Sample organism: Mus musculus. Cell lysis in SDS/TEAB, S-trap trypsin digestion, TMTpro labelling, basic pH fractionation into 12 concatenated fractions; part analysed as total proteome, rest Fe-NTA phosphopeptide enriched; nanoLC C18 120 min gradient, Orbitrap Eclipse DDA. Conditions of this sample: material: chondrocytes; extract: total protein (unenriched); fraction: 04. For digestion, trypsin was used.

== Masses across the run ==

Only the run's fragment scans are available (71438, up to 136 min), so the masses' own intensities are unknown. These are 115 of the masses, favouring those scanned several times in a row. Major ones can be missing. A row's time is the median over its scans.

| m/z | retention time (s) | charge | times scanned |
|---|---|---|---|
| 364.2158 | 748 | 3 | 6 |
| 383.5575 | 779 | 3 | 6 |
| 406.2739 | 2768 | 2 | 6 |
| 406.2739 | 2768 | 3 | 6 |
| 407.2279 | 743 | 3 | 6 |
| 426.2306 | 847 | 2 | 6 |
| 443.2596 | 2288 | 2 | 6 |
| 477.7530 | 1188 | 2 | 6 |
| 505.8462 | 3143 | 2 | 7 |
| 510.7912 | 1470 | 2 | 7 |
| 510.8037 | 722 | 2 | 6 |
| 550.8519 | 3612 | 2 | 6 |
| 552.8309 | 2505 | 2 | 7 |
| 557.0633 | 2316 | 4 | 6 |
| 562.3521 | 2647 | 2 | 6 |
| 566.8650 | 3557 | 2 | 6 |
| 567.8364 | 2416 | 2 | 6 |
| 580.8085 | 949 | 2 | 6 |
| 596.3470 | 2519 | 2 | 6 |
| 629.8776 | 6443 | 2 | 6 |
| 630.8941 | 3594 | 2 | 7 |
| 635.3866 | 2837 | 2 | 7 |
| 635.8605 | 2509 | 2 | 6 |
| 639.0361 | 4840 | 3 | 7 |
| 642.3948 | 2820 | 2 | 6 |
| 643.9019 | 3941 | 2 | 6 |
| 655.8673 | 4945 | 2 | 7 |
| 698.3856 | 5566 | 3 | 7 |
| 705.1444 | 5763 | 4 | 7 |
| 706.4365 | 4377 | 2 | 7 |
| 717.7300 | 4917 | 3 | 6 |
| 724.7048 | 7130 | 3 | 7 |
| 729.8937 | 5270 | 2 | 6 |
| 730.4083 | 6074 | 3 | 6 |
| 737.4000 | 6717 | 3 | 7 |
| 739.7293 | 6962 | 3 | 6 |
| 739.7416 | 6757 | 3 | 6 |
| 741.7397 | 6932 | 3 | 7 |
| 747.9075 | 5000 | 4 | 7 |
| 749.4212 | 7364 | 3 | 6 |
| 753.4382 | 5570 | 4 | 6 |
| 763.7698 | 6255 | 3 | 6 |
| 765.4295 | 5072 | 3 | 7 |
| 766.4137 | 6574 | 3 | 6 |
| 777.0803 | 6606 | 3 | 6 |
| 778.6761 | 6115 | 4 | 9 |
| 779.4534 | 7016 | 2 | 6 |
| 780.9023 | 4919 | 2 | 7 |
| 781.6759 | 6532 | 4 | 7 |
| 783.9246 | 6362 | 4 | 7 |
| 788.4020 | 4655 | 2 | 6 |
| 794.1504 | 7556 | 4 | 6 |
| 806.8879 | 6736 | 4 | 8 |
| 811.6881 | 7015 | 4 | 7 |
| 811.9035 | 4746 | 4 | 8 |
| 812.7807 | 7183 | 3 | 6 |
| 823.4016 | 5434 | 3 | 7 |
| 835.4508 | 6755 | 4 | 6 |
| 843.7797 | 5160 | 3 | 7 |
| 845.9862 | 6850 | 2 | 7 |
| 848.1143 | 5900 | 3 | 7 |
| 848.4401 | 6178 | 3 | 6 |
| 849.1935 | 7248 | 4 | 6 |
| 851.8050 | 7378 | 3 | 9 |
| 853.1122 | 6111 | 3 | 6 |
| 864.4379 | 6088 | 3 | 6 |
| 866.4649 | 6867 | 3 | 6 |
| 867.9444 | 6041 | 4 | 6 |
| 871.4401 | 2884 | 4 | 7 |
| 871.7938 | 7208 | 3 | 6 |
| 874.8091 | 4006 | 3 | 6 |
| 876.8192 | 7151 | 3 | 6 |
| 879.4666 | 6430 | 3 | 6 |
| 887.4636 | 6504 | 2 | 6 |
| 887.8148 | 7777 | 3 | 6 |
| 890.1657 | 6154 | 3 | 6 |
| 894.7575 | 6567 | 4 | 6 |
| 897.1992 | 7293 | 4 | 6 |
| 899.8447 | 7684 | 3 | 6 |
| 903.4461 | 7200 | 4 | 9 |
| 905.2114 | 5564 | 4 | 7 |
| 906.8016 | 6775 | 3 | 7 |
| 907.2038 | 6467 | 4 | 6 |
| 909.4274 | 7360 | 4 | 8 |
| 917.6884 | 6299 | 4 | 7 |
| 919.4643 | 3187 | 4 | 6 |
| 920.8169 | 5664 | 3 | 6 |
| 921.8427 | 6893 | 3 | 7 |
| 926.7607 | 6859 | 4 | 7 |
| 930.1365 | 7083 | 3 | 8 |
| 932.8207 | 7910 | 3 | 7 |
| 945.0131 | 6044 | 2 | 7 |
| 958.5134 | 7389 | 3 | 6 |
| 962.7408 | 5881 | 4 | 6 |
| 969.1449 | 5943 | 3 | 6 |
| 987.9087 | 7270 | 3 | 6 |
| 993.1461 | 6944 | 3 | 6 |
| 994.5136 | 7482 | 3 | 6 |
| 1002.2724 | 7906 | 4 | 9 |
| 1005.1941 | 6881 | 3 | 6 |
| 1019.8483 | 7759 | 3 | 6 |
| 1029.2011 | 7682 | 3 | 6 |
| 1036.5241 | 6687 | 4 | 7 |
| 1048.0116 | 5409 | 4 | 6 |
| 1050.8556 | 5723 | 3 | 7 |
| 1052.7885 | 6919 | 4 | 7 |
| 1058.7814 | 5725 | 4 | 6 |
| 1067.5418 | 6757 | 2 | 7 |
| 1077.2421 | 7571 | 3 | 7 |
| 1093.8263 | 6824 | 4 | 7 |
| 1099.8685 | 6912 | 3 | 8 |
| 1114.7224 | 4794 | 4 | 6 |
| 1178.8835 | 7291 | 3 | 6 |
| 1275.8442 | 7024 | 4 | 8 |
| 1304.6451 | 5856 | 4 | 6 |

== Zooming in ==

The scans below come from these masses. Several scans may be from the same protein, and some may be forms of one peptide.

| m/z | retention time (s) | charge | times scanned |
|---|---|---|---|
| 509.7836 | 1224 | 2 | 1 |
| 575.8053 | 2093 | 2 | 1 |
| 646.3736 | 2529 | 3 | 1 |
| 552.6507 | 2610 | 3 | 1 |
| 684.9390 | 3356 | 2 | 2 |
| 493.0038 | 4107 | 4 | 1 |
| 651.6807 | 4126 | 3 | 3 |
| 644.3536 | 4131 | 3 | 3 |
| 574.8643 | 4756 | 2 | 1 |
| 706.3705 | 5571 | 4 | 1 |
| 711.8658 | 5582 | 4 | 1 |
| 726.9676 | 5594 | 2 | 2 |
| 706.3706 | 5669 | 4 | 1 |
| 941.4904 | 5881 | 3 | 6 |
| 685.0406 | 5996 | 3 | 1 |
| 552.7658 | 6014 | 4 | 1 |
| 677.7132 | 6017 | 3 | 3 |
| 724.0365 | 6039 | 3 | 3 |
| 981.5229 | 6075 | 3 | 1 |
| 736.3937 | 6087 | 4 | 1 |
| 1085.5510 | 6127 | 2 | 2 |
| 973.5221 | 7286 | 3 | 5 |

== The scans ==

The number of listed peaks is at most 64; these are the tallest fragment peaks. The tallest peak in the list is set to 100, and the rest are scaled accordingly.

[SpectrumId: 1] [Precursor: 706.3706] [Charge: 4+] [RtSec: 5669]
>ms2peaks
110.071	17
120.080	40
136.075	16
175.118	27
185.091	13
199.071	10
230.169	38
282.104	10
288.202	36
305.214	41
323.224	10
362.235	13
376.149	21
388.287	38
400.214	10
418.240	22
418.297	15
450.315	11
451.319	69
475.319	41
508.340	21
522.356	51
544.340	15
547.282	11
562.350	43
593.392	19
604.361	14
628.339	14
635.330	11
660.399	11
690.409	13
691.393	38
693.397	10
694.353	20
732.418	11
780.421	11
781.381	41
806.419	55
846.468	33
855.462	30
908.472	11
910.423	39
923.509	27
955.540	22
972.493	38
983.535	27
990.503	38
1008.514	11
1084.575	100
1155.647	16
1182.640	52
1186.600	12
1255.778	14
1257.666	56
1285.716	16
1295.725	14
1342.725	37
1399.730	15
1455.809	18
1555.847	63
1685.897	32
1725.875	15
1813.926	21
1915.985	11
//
Interpreted peaks:
175.118 y1
418.240 y4
547.282 y5
694.353 y6
781.381 y7
910.423 y8
1342.725 y9
1455.809 y10
1685.897 y12
1915.985 y14
362.235 b1
475.319 b2
562.350 b3
691.393 b4
806.419 b5
1008.514 b7
544.340 b3-H2O
990.503 b7-H2O
120.080 imm(F)
305.214 whole tag
Sequence: (+304.21)-GLSEDTTEETLK(+304.21)ESFEGSVR 0.99
Likely co-fragmented peptide: (+304.21)-LGEHNIDVLEGNEQFINAAK(+304.21), 4+, precursor 705.64. Ions: y1 451.319, y2 522.356, y3 593.392, b3 604.361, b5 855.462, b8 1182.640, b9 1295.725

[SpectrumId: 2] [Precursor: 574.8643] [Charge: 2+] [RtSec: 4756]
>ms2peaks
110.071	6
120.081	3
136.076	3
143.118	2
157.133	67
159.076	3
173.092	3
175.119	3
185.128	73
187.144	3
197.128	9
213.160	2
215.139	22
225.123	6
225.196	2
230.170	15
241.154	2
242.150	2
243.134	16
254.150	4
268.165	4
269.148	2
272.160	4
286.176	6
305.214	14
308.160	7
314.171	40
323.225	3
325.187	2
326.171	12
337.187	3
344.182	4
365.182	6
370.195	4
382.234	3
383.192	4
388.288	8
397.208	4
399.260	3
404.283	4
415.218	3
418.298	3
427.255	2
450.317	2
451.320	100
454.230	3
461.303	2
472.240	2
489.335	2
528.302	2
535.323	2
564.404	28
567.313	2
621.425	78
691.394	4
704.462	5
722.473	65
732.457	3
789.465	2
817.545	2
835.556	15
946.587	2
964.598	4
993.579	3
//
Interpreted peaks:
451.320 y1
564.404 y2
621.425 y3
722.473 y4
835.556 y5
964.598 y6
185.128 b2
314.171 b3
427.255 b4
528.302 b5
704.462 y4-H2O
817.545 y5-H2O
946.587 y6-H2O
567.313 b6-H2O
157.133 a2
286.176 a3
399.260 a4
159.076 TG internal
187.144 LT-CO internal
197.128 LT-H2O internal
215.139 LT internal
225.123 LE-H2O internal
243.134 LE internal
254.150 LTG-H2O internal
272.160 LTG internal
326.171 ELT-H2O internal
344.182 ELT internal
305.214 whole tag
Sequence: ALELTGLK(+304.21) 0.99

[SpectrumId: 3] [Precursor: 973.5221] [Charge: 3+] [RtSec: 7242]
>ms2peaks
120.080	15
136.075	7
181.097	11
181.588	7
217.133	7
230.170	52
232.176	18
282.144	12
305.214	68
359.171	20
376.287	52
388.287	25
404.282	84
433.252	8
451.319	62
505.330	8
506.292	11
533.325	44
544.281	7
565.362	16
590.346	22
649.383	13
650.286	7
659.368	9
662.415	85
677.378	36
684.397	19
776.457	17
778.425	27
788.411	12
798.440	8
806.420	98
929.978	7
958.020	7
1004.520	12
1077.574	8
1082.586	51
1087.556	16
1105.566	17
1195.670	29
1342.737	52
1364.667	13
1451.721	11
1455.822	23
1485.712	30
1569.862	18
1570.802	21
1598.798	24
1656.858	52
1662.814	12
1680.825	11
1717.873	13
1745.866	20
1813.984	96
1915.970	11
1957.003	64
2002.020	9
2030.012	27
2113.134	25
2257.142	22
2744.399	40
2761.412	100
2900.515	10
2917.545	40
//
Interpreted peaks: -
Sequence: none found

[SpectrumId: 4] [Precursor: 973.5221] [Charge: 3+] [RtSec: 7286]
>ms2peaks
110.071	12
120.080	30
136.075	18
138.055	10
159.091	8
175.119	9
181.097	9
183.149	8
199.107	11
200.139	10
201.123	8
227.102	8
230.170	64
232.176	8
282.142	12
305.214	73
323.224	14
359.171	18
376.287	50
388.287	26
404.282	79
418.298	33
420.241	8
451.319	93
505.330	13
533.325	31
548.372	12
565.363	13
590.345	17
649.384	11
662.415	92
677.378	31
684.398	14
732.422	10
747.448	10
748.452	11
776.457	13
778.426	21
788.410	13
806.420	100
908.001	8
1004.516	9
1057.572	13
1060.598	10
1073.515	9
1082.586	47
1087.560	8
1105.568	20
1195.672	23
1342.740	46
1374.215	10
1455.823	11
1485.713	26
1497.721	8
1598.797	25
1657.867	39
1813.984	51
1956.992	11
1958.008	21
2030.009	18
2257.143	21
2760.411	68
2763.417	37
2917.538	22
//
Interpreted peaks: -
Sequence: unassigned

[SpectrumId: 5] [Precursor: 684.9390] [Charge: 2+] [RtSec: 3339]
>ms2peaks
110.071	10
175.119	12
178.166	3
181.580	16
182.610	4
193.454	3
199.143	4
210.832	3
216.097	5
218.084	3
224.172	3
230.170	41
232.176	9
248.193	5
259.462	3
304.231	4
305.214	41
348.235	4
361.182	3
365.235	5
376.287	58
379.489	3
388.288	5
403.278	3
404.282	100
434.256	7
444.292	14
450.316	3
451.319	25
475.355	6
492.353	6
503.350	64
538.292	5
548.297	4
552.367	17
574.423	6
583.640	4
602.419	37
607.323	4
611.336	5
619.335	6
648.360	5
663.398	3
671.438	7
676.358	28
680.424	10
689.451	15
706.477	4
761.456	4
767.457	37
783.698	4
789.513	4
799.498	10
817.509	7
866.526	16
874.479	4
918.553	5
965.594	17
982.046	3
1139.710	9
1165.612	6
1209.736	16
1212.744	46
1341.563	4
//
Interpreted peaks:
451.319 y1
552.367 y2
680.424 y3
767.457 y4
866.526 y5
965.594 y6
404.282 b1
503.350 b2
602.419 b3
689.451 b4
817.509 b5
918.553 b6
663.398 y3-NH3
671.438 b4-H2O
799.498 b5-H2O
376.287 a1
475.355 a2
574.423 a3
789.513 a5
199.143 VV internal
216.097 SQ internal
305.214 whole tag
Sequence: (+304.21)-VVVSQTK(+304.21) 0.99

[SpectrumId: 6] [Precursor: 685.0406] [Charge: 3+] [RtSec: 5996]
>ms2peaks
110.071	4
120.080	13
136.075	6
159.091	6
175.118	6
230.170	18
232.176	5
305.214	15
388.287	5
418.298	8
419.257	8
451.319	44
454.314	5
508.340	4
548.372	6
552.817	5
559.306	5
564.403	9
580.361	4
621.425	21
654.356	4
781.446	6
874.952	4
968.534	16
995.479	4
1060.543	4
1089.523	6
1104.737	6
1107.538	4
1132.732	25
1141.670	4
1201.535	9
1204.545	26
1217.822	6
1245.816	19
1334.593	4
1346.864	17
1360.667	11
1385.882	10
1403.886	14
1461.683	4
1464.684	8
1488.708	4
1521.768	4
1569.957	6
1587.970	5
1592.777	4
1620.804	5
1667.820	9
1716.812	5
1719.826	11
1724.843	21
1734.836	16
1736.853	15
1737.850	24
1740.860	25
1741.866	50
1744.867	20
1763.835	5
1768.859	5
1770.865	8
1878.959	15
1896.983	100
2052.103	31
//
Interpreted peaks:
451.319 y1
564.403 y2
1060.543 y6
1521.768 y10
419.257 b1
1360.667 b9
120.080 imm(F)
305.214 whole tag
Sequence: (+304.21)-NLSFNITEDELK(+304.21) with a sodium ion in place of a proton (+21.982 Da) (unlocalised) 0.40

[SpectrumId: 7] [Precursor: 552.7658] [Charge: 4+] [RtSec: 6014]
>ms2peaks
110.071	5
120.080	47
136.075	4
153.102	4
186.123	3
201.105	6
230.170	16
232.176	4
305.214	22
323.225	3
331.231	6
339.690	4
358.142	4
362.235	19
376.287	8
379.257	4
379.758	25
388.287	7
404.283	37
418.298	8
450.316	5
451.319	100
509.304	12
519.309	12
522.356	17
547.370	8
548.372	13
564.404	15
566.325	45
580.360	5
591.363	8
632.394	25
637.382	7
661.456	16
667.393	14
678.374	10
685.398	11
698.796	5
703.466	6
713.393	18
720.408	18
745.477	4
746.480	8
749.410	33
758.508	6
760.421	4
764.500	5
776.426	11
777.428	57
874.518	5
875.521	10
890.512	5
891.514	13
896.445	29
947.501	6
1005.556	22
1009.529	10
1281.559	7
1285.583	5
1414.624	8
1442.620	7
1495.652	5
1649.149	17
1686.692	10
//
Interpreted peaks:
451.319 y1
522.356 y2
637.382 y3
1281.559 y8
698.796 y9^2
1495.652 y10
362.235 b1
509.304 b2
566.325 b3
713.393 b4
1442.620 b10
1686.692 b12
685.398 a4
1414.624 a10
120.080 imm(F)
305.214 whole tag
Sequence: (+304.21)-GFGFVDFNSEEDAK(+304.21) + a calcium ion in place of two protons (+37.947 Da) (site open) 0.90

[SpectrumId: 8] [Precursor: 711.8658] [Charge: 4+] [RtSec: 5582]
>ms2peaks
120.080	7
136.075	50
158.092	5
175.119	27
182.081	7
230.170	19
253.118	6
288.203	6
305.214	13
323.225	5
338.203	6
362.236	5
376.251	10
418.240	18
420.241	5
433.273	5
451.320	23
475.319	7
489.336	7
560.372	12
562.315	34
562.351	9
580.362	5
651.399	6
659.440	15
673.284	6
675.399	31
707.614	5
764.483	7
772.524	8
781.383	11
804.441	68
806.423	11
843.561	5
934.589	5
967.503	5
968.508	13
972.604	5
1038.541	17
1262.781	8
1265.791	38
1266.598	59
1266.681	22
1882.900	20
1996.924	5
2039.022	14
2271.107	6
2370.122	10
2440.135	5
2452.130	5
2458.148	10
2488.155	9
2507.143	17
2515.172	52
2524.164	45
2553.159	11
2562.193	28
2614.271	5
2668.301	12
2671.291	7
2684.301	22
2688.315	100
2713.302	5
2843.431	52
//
Interpreted peaks:
175.119 y1
418.240 y4
781.383 y7
2039.022 y15
2370.122 y18
362.236 b1
475.319 b2
562.351 b3
806.423 b5
158.092 y1-NH3
707.614 precursor-NH3^4
120.080 imm(F)
305.214 whole tag
Sequence: (+304.21)-GLSEDTTEETLK(+304.21)ESFEGSVR + a sodium ion in place of a proton (+21.982 Da) (site open) 0.40

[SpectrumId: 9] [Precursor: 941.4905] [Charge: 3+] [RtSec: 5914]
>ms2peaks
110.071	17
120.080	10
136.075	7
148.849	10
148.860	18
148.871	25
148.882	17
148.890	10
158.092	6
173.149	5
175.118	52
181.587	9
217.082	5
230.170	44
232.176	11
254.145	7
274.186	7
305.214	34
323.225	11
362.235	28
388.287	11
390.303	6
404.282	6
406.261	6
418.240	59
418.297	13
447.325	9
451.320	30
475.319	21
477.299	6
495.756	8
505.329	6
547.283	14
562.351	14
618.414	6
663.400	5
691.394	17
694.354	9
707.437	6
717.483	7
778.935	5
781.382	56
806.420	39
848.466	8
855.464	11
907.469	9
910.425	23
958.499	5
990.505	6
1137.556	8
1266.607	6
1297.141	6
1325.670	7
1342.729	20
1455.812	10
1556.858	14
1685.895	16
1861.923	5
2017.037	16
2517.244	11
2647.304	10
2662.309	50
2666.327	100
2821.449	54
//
The same neutral mass as scan 1, in a different charge state, but 4 min later. Recurring here: scan 1's y4, y5, y6, y7, y8, y9, y10 and y12.
Interpreted peaks:
175.118 y1
274.186 y2
418.240 y4
547.283 y5
694.354 y6
781.382 y7
910.425 y8
1342.729 y9
1455.812 y10
1556.858 y11
778.935 y11^2
1685.895 y12
958.499 y14^2
2017.037 y15
362.235 b1
475.319 b2
562.351 b3
691.394 b4
806.420 b5
907.469 b6
1137.556 b8
1266.607 b9
158.092 y1-NH3
990.505 b7-H2O
447.325 a2
663.400 a4
217.082 SE internal
120.080 imm(F)
305.214 whole tag
Sequence: (+304.21)-GLSEDTTEETLK(+304.21)ESFEGSVR 0.99

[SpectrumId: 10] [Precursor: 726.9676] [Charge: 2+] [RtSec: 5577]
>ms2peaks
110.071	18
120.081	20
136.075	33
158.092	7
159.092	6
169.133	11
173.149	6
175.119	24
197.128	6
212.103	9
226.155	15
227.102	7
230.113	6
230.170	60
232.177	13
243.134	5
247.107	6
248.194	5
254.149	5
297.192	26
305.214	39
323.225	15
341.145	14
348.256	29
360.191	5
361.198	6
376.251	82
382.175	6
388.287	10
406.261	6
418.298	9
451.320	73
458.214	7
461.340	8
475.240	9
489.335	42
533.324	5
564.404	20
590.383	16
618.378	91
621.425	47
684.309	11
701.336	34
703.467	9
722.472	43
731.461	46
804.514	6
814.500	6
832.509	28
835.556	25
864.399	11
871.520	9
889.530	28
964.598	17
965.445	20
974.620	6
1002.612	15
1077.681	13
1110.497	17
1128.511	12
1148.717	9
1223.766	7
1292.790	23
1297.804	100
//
Against scan 2, the neutral mass is about 304.21 Da heavier. The peaks in common include that scan's y1, y2, y3, y4, y5 and y6. Shifted by that mass: scan 2's b2 to 489.335, b3 to 618.378, b4 to 731.461, b5 to 832.509.
Interpreted peaks:
451.320 y1
564.404 y2
621.425 y3
722.472 y4
835.556 y5
964.598 y6
1077.681 y7
376.251 b1
489.335 b2
618.378 b3
731.461 b4
832.509 b5
889.530 b6
1002.612 b7
814.500 b5-H2O
871.520 b6-H2O
348.256 a1
461.340 a2
590.383 a3
703.467 a4
804.514 a5
974.620 a7
243.134 LE internal
305.214 whole tag
Sequence: (+304.21)-ALELTGLK(+304.21) 0.99

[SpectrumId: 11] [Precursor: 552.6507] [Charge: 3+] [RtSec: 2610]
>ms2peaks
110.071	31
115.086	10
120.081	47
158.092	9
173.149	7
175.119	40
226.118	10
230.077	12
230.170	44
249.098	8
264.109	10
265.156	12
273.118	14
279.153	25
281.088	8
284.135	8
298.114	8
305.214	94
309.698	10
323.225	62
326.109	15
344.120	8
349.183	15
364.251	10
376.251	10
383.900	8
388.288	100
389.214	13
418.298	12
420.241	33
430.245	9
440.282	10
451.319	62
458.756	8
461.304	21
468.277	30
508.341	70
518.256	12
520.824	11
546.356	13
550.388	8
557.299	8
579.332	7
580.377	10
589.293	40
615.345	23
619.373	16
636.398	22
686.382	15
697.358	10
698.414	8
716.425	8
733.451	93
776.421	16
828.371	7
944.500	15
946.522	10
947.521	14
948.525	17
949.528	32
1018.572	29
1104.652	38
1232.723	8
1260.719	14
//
Interpreted peaks:
451.319 y1
508.341 y2
636.398 y3
733.451 y4
344.120 b5
619.373 y3-NH3
716.425 y4-NH3
326.109 b5-H2O
230.077 GGD internal
120.081 imm(F)
305.214 whole tag
Sequence: GGGGDFK(+304.21)PQGK(+304.21) 0.99

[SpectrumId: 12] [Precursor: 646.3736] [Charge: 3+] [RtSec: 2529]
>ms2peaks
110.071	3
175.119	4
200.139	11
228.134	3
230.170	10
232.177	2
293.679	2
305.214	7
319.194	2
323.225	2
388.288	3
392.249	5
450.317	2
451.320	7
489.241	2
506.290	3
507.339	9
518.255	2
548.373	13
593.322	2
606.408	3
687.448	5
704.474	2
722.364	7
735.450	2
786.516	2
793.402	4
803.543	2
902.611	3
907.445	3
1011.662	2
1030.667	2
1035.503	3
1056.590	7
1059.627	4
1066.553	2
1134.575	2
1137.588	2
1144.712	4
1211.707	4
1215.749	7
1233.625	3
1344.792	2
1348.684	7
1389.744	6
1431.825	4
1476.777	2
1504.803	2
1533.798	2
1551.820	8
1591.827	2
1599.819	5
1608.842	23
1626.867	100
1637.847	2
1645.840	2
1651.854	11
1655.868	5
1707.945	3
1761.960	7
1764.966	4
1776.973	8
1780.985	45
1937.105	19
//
Interpreted peaks:
451.320 y1
548.373 y2
704.474 y3
803.543 y4
902.611 y5
1030.667 y6
1144.712 y7
1215.749 y8
1344.792 y9
1431.825 y10
392.249 b1
506.290 b2
593.322 b3
722.364 b4
793.402 b5
907.445 b6
1035.503 b7
1134.575 b8
1389.744 b10
687.448 y3-NH3
786.516 y4-NH3
1937.105 precursor
305.214 whole tag
Sequence: (+304.21)-SNSEANQVVRPK(+304.21) 0.99

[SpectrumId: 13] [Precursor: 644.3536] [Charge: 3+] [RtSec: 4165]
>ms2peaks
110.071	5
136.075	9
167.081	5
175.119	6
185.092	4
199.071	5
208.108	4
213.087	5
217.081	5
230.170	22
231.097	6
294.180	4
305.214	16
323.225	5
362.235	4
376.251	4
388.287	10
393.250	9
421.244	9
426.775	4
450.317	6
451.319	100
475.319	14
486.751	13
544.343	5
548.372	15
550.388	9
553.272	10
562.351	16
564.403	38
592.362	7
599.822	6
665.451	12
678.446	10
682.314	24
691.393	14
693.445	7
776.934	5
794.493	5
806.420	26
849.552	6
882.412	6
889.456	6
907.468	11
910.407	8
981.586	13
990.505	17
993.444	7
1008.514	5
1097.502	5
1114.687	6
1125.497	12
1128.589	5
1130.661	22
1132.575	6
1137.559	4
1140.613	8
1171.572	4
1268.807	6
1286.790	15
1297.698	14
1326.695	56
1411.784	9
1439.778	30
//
Compared with scan 9, the neutral mass is about 891.41 Da lighter. Shared peaks include scan 9's b1, b2, b3, b4, b5, b6 and b8. Shifted by that mass: scan 9's y9 to 451.319 (y1 here), y10 to 564.403 (y2 here), y11 to 665.451 (y3 here), y12 to 794.493 (y4 here).
Interpreted peaks:
451.319 y1
564.403 y2
665.451 y3
794.493 y4
362.235 b1
475.319 b2
562.351 b3
691.393 b4
806.420 b5
907.468 b6
1008.514 b7
1137.559 b8
544.343 b3-H2O
889.456 b6-H2O
990.505 b7-H2O
305.214 whole tag
Sequence: (+304.21)-GLSEDTTEETLK(+304.21) 0.99

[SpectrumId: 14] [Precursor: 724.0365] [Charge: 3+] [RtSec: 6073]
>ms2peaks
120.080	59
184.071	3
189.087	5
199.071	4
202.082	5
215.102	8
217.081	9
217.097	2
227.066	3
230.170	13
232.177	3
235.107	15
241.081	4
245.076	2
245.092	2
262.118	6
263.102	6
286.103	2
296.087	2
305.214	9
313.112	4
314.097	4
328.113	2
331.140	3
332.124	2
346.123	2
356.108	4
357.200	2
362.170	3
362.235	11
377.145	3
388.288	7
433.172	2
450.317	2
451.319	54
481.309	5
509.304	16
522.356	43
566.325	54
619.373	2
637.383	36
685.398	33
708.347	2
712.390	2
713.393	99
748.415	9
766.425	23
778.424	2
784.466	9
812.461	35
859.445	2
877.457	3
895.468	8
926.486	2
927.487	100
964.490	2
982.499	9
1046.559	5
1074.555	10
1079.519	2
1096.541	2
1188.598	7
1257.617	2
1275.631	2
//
Relative to scan 7, this peptide measures about 37.95 Da lighter. Recurring here: scan 7's b1, b2, b3, b4, y1, y2 and y3.
Interpreted peaks:
451.319 y1
522.356 y2
637.383 y3
766.425 y4
895.468 y5
982.499 y6
1096.541 y7
362.235 b1
509.304 b2
566.325 b3
713.393 b4
812.461 b5
927.487 b6
1074.555 b7
1188.598 b8
1275.631 b9
619.373 y3-H2O
748.415 y4-H2O
877.457 y5-H2O
964.490 y6-H2O
1079.519 y7-NH3
1257.617 b9-H2O
481.309 a2
685.398 a4
784.466 a5
1046.559 a7
184.071 NS-H2O internal
189.087 SE-CO internal
199.071 SE-H2O internal
202.082 NS internal
215.102 VD internal
217.081 SE internal
227.066 ED-H2O internal
235.107 DF-CO internal
245.076 ED internal
262.118 FN internal
263.102 DF internal
328.113 SEE-H2O internal
346.123 SEE internal
362.170 FVD internal
377.145 DFN internal
120.080 imm(F)
305.214 whole tag
Sequence: (+304.21)-GFGFVDFNSEEDAK(+304.21) 0.99

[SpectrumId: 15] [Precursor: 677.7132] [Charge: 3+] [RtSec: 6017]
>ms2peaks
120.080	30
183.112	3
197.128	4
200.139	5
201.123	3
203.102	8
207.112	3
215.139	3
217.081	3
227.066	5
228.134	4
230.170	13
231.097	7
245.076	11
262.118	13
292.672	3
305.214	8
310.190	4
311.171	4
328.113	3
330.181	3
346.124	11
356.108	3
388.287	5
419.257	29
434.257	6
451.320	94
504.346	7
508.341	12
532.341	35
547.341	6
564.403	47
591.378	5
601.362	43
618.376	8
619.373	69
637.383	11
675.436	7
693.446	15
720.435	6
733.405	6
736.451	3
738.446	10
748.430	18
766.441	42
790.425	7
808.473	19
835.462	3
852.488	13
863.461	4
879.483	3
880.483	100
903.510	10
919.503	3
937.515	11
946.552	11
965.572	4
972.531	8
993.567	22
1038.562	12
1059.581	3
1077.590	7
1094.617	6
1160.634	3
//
Interpreted peaks:
451.320 y1
564.403 y2
693.446 y3
808.473 y4
937.515 y5
1038.562 y6
419.257 b1
532.341 b2
619.373 b3
766.441 b4
880.483 b5
993.567 b6
1094.617 b7
675.436 y3-H2O
919.503 y5-H2O
601.362 b3-H2O
748.430 b4-H2O
863.461 b5-NH3
1077.590 b7-NH3
504.346 a2
591.378 a3
738.446 a4
852.488 a5
965.572 a6
183.112 LS-H2O internal
197.128 IT-H2O internal
200.139 NI-CO internal
201.123 LS internal
203.102 TE-CO internal
215.139 IT internal
217.081 ED-CO internal
227.066 ED-H2O internal
228.134 NI internal
231.097 TE internal
245.076 ED internal
262.118 FN internal
328.113 TED-H2O internal
346.124 TED internal
120.080 imm(F)
305.214 whole tag
Sequence: (+304.21)-NLSFNITEDELK(+304.21) 0.99

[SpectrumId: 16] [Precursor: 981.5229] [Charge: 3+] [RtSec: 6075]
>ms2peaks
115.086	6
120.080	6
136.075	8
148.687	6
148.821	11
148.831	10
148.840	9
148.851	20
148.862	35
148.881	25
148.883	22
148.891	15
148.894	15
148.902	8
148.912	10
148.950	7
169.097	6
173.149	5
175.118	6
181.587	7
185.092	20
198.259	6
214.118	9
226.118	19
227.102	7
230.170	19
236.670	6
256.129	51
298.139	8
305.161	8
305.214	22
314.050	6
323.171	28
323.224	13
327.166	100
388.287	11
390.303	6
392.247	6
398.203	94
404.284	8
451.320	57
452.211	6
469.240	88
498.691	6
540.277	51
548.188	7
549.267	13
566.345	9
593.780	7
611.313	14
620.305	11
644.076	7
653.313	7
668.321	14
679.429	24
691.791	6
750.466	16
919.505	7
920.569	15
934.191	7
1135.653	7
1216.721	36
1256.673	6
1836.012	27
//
Interpreted peaks:
451.320 y1
566.345 y2
679.429 y3
750.466 y4
920.569 y6
1216.721 y9
1836.012 y15
185.092 b2
256.129 b3
327.166 b4
398.203 b5
469.240 b6
540.277 b7
611.313 b8
169.097 AP internal
214.118 AAA internal
226.118 PQ internal
227.102 PE internal
298.139 PEA internal
323.171 PQP internal
452.211 PQPE internal
549.267 PPQPE internal
620.305 PPQPEA internal
305.214 whole tag
Sequence: (+42.01)-AAAAAAAAVGDPQPPQPEAPAQGLALDK(+304.21) 0.99

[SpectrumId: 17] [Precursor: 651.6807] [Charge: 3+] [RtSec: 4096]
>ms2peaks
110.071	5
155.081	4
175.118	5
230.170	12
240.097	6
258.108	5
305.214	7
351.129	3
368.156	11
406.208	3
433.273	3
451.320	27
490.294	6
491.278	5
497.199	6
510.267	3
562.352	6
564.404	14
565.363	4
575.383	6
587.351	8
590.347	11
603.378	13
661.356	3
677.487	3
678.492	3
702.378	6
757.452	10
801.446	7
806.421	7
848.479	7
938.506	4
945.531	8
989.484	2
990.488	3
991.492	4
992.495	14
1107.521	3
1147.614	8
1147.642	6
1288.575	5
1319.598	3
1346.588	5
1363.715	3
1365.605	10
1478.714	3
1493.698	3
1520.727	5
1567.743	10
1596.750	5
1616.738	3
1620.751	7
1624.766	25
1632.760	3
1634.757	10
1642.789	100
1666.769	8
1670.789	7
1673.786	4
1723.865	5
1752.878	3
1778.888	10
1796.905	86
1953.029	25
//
Interpreted peaks:
451.320 y1
564.404 y2
1147.614 y7
1478.714 y10
562.352 b3
806.421 b5
1288.575 b9
1953.029 precursor
305.214 whole tag
Sequence: (+304.21)-GLSEDTTEETLK(+304.21) + a sodium ion in place of a proton (+21.982 Da) (site open) 0.40

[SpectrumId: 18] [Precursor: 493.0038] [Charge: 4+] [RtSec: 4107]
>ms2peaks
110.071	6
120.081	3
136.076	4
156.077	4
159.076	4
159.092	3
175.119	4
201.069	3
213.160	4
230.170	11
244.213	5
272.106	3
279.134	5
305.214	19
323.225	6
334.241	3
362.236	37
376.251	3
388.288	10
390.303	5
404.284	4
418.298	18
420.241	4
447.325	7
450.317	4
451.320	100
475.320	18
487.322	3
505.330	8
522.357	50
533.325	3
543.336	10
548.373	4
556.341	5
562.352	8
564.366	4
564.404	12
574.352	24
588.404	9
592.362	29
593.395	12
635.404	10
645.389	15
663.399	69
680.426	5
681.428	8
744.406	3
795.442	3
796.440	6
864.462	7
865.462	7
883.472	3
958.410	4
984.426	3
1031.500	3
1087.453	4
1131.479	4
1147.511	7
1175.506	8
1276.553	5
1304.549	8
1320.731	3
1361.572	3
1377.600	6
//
Against scan 13, this peptide measures about 37.95 Da heavier. Shared peaks include that scan's b1, b2, b3, y1 and y2. Moved by the same mass: scan 13's b8 to 1175.506.
Interpreted peaks:
451.320 y1
564.404 y2
362.236 b1
475.320 b2
562.352 b3
1175.506 b8
1304.549 b9
334.241 a1
447.325 a2
1147.511 a8
1276.553 a9
305.214 whole tag
Sequence: (+304.21)-GLSEDTTEETLK(+304.21) plus a calcium ion in place of two protons (+37.947 Da), site not determined 0.90

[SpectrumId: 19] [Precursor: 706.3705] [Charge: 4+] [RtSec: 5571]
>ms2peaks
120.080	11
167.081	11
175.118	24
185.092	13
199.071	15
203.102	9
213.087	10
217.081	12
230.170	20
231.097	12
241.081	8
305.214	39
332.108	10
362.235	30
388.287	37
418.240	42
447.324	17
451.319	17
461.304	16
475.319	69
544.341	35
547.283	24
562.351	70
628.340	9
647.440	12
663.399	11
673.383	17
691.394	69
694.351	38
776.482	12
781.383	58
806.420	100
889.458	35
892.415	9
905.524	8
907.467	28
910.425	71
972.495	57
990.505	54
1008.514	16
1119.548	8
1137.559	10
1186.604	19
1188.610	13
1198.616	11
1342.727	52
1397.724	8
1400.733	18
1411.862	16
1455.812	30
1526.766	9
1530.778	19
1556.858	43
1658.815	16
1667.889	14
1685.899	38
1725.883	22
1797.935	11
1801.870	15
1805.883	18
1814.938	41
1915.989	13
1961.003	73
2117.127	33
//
The same precursor as scan 1, but 2 min earlier. Recurring here: scan 1's y5, y6, y7, y8, y9, y10, y12 and y14.
Interpreted peaks:
175.118 y1
418.240 y4
547.283 y5
694.351 y6
781.383 y7
910.425 y8
1342.727 y9
1455.812 y10
1556.858 y11
1685.899 y12
1814.938 y13
1915.989 y14
362.235 b1
475.319 b2
562.351 b3
691.394 b4
806.420 b5
907.467 b6
1008.514 b7
1137.559 b8
892.415 y8-H2O
1667.889 y12-H2O
544.341 b3-H2O
673.383 b4-H2O
889.458 b6-H2O
990.505 b7-H2O
1119.548 b8-H2O
447.324 a2
663.399 a4
185.092 TT-H2O internal
199.071 SE-H2O internal
203.102 TT internal
213.087 TE-H2O internal
217.081 SE internal
231.097 TE internal
332.108 SED internal
647.440 TLK(+304.21) internal
776.482 ETLK(+304.21) internal
120.080 imm(F)
305.214 whole tag
Sequence: (+304.21)-GLSEDTTEETLK(+304.21)ESFEGSVR 0.99

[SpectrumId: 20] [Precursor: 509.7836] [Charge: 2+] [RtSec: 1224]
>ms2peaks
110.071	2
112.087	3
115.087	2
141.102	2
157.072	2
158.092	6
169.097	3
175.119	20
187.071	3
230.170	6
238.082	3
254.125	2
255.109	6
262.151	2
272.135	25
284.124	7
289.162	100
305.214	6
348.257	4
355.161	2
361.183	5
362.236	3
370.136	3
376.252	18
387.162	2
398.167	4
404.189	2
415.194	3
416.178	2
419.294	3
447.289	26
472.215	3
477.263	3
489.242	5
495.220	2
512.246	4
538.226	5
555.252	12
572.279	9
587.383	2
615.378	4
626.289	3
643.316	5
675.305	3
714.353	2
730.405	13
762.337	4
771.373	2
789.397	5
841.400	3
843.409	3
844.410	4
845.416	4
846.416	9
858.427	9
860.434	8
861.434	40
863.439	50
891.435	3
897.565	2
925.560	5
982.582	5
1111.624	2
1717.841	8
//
Interpreted peaks:
175.119 y1
289.162 y2
404.189 y3
572.279 y5
643.316 y6
376.252 b1
447.289 b2
615.378 b4
730.405 b5
158.092 y1-NH3
272.135 y2-NH3
387.162 y3-NH3
555.252 y5-NH3
626.289 y6-NH3
348.257 a1
419.294 a2
587.383 a4
141.102 AP-CO internal
169.097 AP internal
187.071 AD internal
284.124 PAD internal
355.161 APAD internal
398.167 PADN internal
112.087 imm(R-NH3)
305.214 whole tag
Sequence: (+304.21)-AAPADNR 0.99

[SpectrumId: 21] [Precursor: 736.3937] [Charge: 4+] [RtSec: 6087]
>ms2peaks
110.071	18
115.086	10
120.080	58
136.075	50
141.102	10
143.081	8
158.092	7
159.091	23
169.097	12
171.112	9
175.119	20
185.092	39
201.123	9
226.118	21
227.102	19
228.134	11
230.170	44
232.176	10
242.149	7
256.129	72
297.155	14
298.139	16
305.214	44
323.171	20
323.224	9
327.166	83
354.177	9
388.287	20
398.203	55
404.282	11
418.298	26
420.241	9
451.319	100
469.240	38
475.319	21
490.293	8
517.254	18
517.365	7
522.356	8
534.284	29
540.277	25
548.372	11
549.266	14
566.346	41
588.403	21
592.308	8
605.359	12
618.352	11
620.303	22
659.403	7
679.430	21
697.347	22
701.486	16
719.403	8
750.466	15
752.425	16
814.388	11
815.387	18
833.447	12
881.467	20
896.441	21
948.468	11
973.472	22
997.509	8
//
Same neutral mass as scan 16, at another charge and at about the same time. The peaks in common include that scan's b4, b5, b6, b7, y1, y2, y3 and y4.
Interpreted peaks:
451.319 y1
566.346 y2
679.430 y3
750.466 y4
185.092 b2
256.129 b3
327.166 b4
398.203 b5
469.240 b6
540.277 b7
228.134 a3
242.149 AAV internal
297.155 PAQ internal
298.139 PEA internal
323.171 PQP internal
354.177 PAQG internal
549.266 PPQPE internal
620.303 PPQPEA internal
305.214 whole tag
Sequence: (+42.01)-AAAAAAAAVGDPQPPQPEAPAQGLALDK(+304.21) 0.90

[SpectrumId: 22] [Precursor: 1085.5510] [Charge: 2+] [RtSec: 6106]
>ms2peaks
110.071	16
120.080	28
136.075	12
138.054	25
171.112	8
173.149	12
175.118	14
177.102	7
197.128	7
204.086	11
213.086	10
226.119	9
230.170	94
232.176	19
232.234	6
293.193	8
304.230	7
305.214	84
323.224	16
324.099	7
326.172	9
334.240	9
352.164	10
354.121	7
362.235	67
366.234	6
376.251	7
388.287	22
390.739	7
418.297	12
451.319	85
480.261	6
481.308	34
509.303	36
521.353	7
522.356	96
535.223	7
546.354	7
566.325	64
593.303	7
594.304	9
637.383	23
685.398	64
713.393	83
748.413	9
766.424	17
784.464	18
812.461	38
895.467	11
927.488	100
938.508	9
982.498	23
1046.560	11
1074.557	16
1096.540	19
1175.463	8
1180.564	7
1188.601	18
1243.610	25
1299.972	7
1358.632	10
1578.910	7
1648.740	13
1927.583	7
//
The same neutral mass as scan 14, at another charge. The peaks in common include that scan's b8, y1, y2, y3, y4, y5, y6 and y7.
Interpreted peaks:
451.319 y1
522.356 y2
637.383 y3
766.424 y4
895.467 y5
982.498 y6
1096.540 y7
1243.610 y8
1358.632 y9
362.235 b1
509.303 b2
566.325 b3
713.393 b4
812.461 b5
927.488 b6
1074.557 b7
1188.601 b8
1648.740 b12
748.413 y4-H2O
334.240 a1
481.308 a2
685.398 a4
784.464 a5
1046.560 a7
352.164 FGF internal
120.080 imm(F)
305.214 whole tag
Sequence: (+304.21)-GFGFVDFNSEEDAK(+304.21) 0.99

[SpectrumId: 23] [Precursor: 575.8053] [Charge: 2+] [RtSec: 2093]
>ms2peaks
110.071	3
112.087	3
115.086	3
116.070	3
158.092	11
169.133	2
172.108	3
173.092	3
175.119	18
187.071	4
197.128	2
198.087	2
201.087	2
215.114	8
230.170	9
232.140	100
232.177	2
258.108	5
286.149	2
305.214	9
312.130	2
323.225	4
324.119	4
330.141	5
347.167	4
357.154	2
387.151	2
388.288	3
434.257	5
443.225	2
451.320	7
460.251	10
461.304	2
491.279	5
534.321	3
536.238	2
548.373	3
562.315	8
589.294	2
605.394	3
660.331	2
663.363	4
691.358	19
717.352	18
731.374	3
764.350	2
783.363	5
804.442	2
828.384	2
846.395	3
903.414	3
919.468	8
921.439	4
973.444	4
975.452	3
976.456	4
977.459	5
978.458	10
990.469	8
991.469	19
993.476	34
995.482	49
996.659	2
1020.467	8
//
Interpreted peaks:
175.119 y1
232.140 y2
347.167 y3
460.251 y4
589.294 y5
660.331 y6
717.352 y7
434.257 b1
491.279 b2
562.315 b3
691.358 b4
804.442 b5
919.468 b6
158.092 y1-NH3
215.114 y2-NH3
330.141 y3-NH3
443.225 y4-NH3
534.321 a3
663.363 a4
173.092 AE-CO internal
201.087 AE internal
258.108 GAE internal
112.087 imm(R-NH3)
305.214 whole tag
Sequence: (+304.21)-Q(+0.98)GAEIDGR 0.99

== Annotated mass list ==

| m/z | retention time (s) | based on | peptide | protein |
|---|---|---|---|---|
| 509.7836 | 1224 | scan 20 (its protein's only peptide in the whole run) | (+304.21)-AAPADNR | Parp3 (rests on one peptide) |
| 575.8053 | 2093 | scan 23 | (+304.21)-Q(+0.98)GAEIDGR | Ncl |
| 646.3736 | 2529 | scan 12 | (+304.21)-SNSEANQVVRPK(+304.21) | Ubr3 |
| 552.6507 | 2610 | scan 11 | GGGGDFK(+304.21)PQGK(+304.21) | Ncl |
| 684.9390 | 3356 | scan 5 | (+304.21)-VVVSQTK(+304.21) | Ncl |
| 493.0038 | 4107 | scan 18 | (+304.21)-GLSEDTTEETLK(+304.21), carrying a calcium ion in place of two protons (+37.947 Da) at an undetermined site | Ncl |
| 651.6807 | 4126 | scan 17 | (+304.21)-GLSEDTTEETLK(+304.21), carrying a sodium ion in place of a proton (+21.982 Da) at an undetermined site (only a guess) | Ncl, if the peptide is right |
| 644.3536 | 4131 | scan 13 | (+304.21)-GLSEDTTEETLK(+304.21) | Ncl |
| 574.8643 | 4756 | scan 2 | ALELTGLK(+304.21) | Ncl |
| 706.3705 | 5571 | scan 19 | (+304.21)-GLSEDTTEETLK(+304.21)ESFEGSVR | Ncl |
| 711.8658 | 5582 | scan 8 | (+304.21)-GLSEDTTEETLK(+304.21)ESFEGSVR plus a sodium ion in place of a proton (+21.982 Da), site not determined (only a guess) | Ncl, if the peptide is right |
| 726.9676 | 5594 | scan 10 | (+304.21)-ALELTGLK(+304.21) | Ncl |
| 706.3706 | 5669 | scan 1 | (+304.21)-GLSEDTTEETLK(+304.21)ESFEGSVR | Ncl |
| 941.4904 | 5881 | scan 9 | (+304.21)-GLSEDTTEETLK(+304.21)ESFEGSVR | Ncl |
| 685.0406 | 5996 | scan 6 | (+304.21)-NLSFNITEDELK(+304.21) with a sodium ion in place of a proton (+21.982 Da); the site is not settled (only a guess) | Ncl, if the peptide is right |
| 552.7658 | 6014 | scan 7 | (+304.21)-GFGFVDFNSEEDAK(+304.21) plus a calcium ion in place of two protons (+37.947 Da), site not determined | Ncl |
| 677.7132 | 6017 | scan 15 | (+304.21)-NLSFNITEDELK(+304.21) | Ncl |
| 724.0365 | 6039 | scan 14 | (+304.21)-GFGFVDFNSEEDAK(+304.21) | Ncl |
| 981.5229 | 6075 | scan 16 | (+42.01)-AAAAAAAAVGDPQPPQPEAPAQGLALDK(+304.21) | Ubr3 |
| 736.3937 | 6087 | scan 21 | (+42.01)-AAAAAAAAVGDPQPPQPEAPAQGLALDK(+304.21) | Ubr3 |
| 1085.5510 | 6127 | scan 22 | (+304.21)-GFGFVDFNSEEDAK(+304.21) | Ncl |
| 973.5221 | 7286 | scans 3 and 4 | unknown | - |

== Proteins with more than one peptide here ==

- Scans 1, 2, 5, 7, 9, 10, 11, 13, 14, 15, 18, 19, 22 and 23: 8 peptides of Nucleolin (Ncl, P09405). These scans cover residues 64-70, 365-372, 401-412, 452-459, 575-594, 608-621 and 692-702 of its 707 residues. Scans 6, 8 and 17 may belong here too.
- Scans 12, 16 and 21: 2 peptides of E3 ubiquitin-protein ligase UBR3 (Ubr3, Q5U430). These scans cover residues 2-29 and 1053-1064 of its 1889 residues.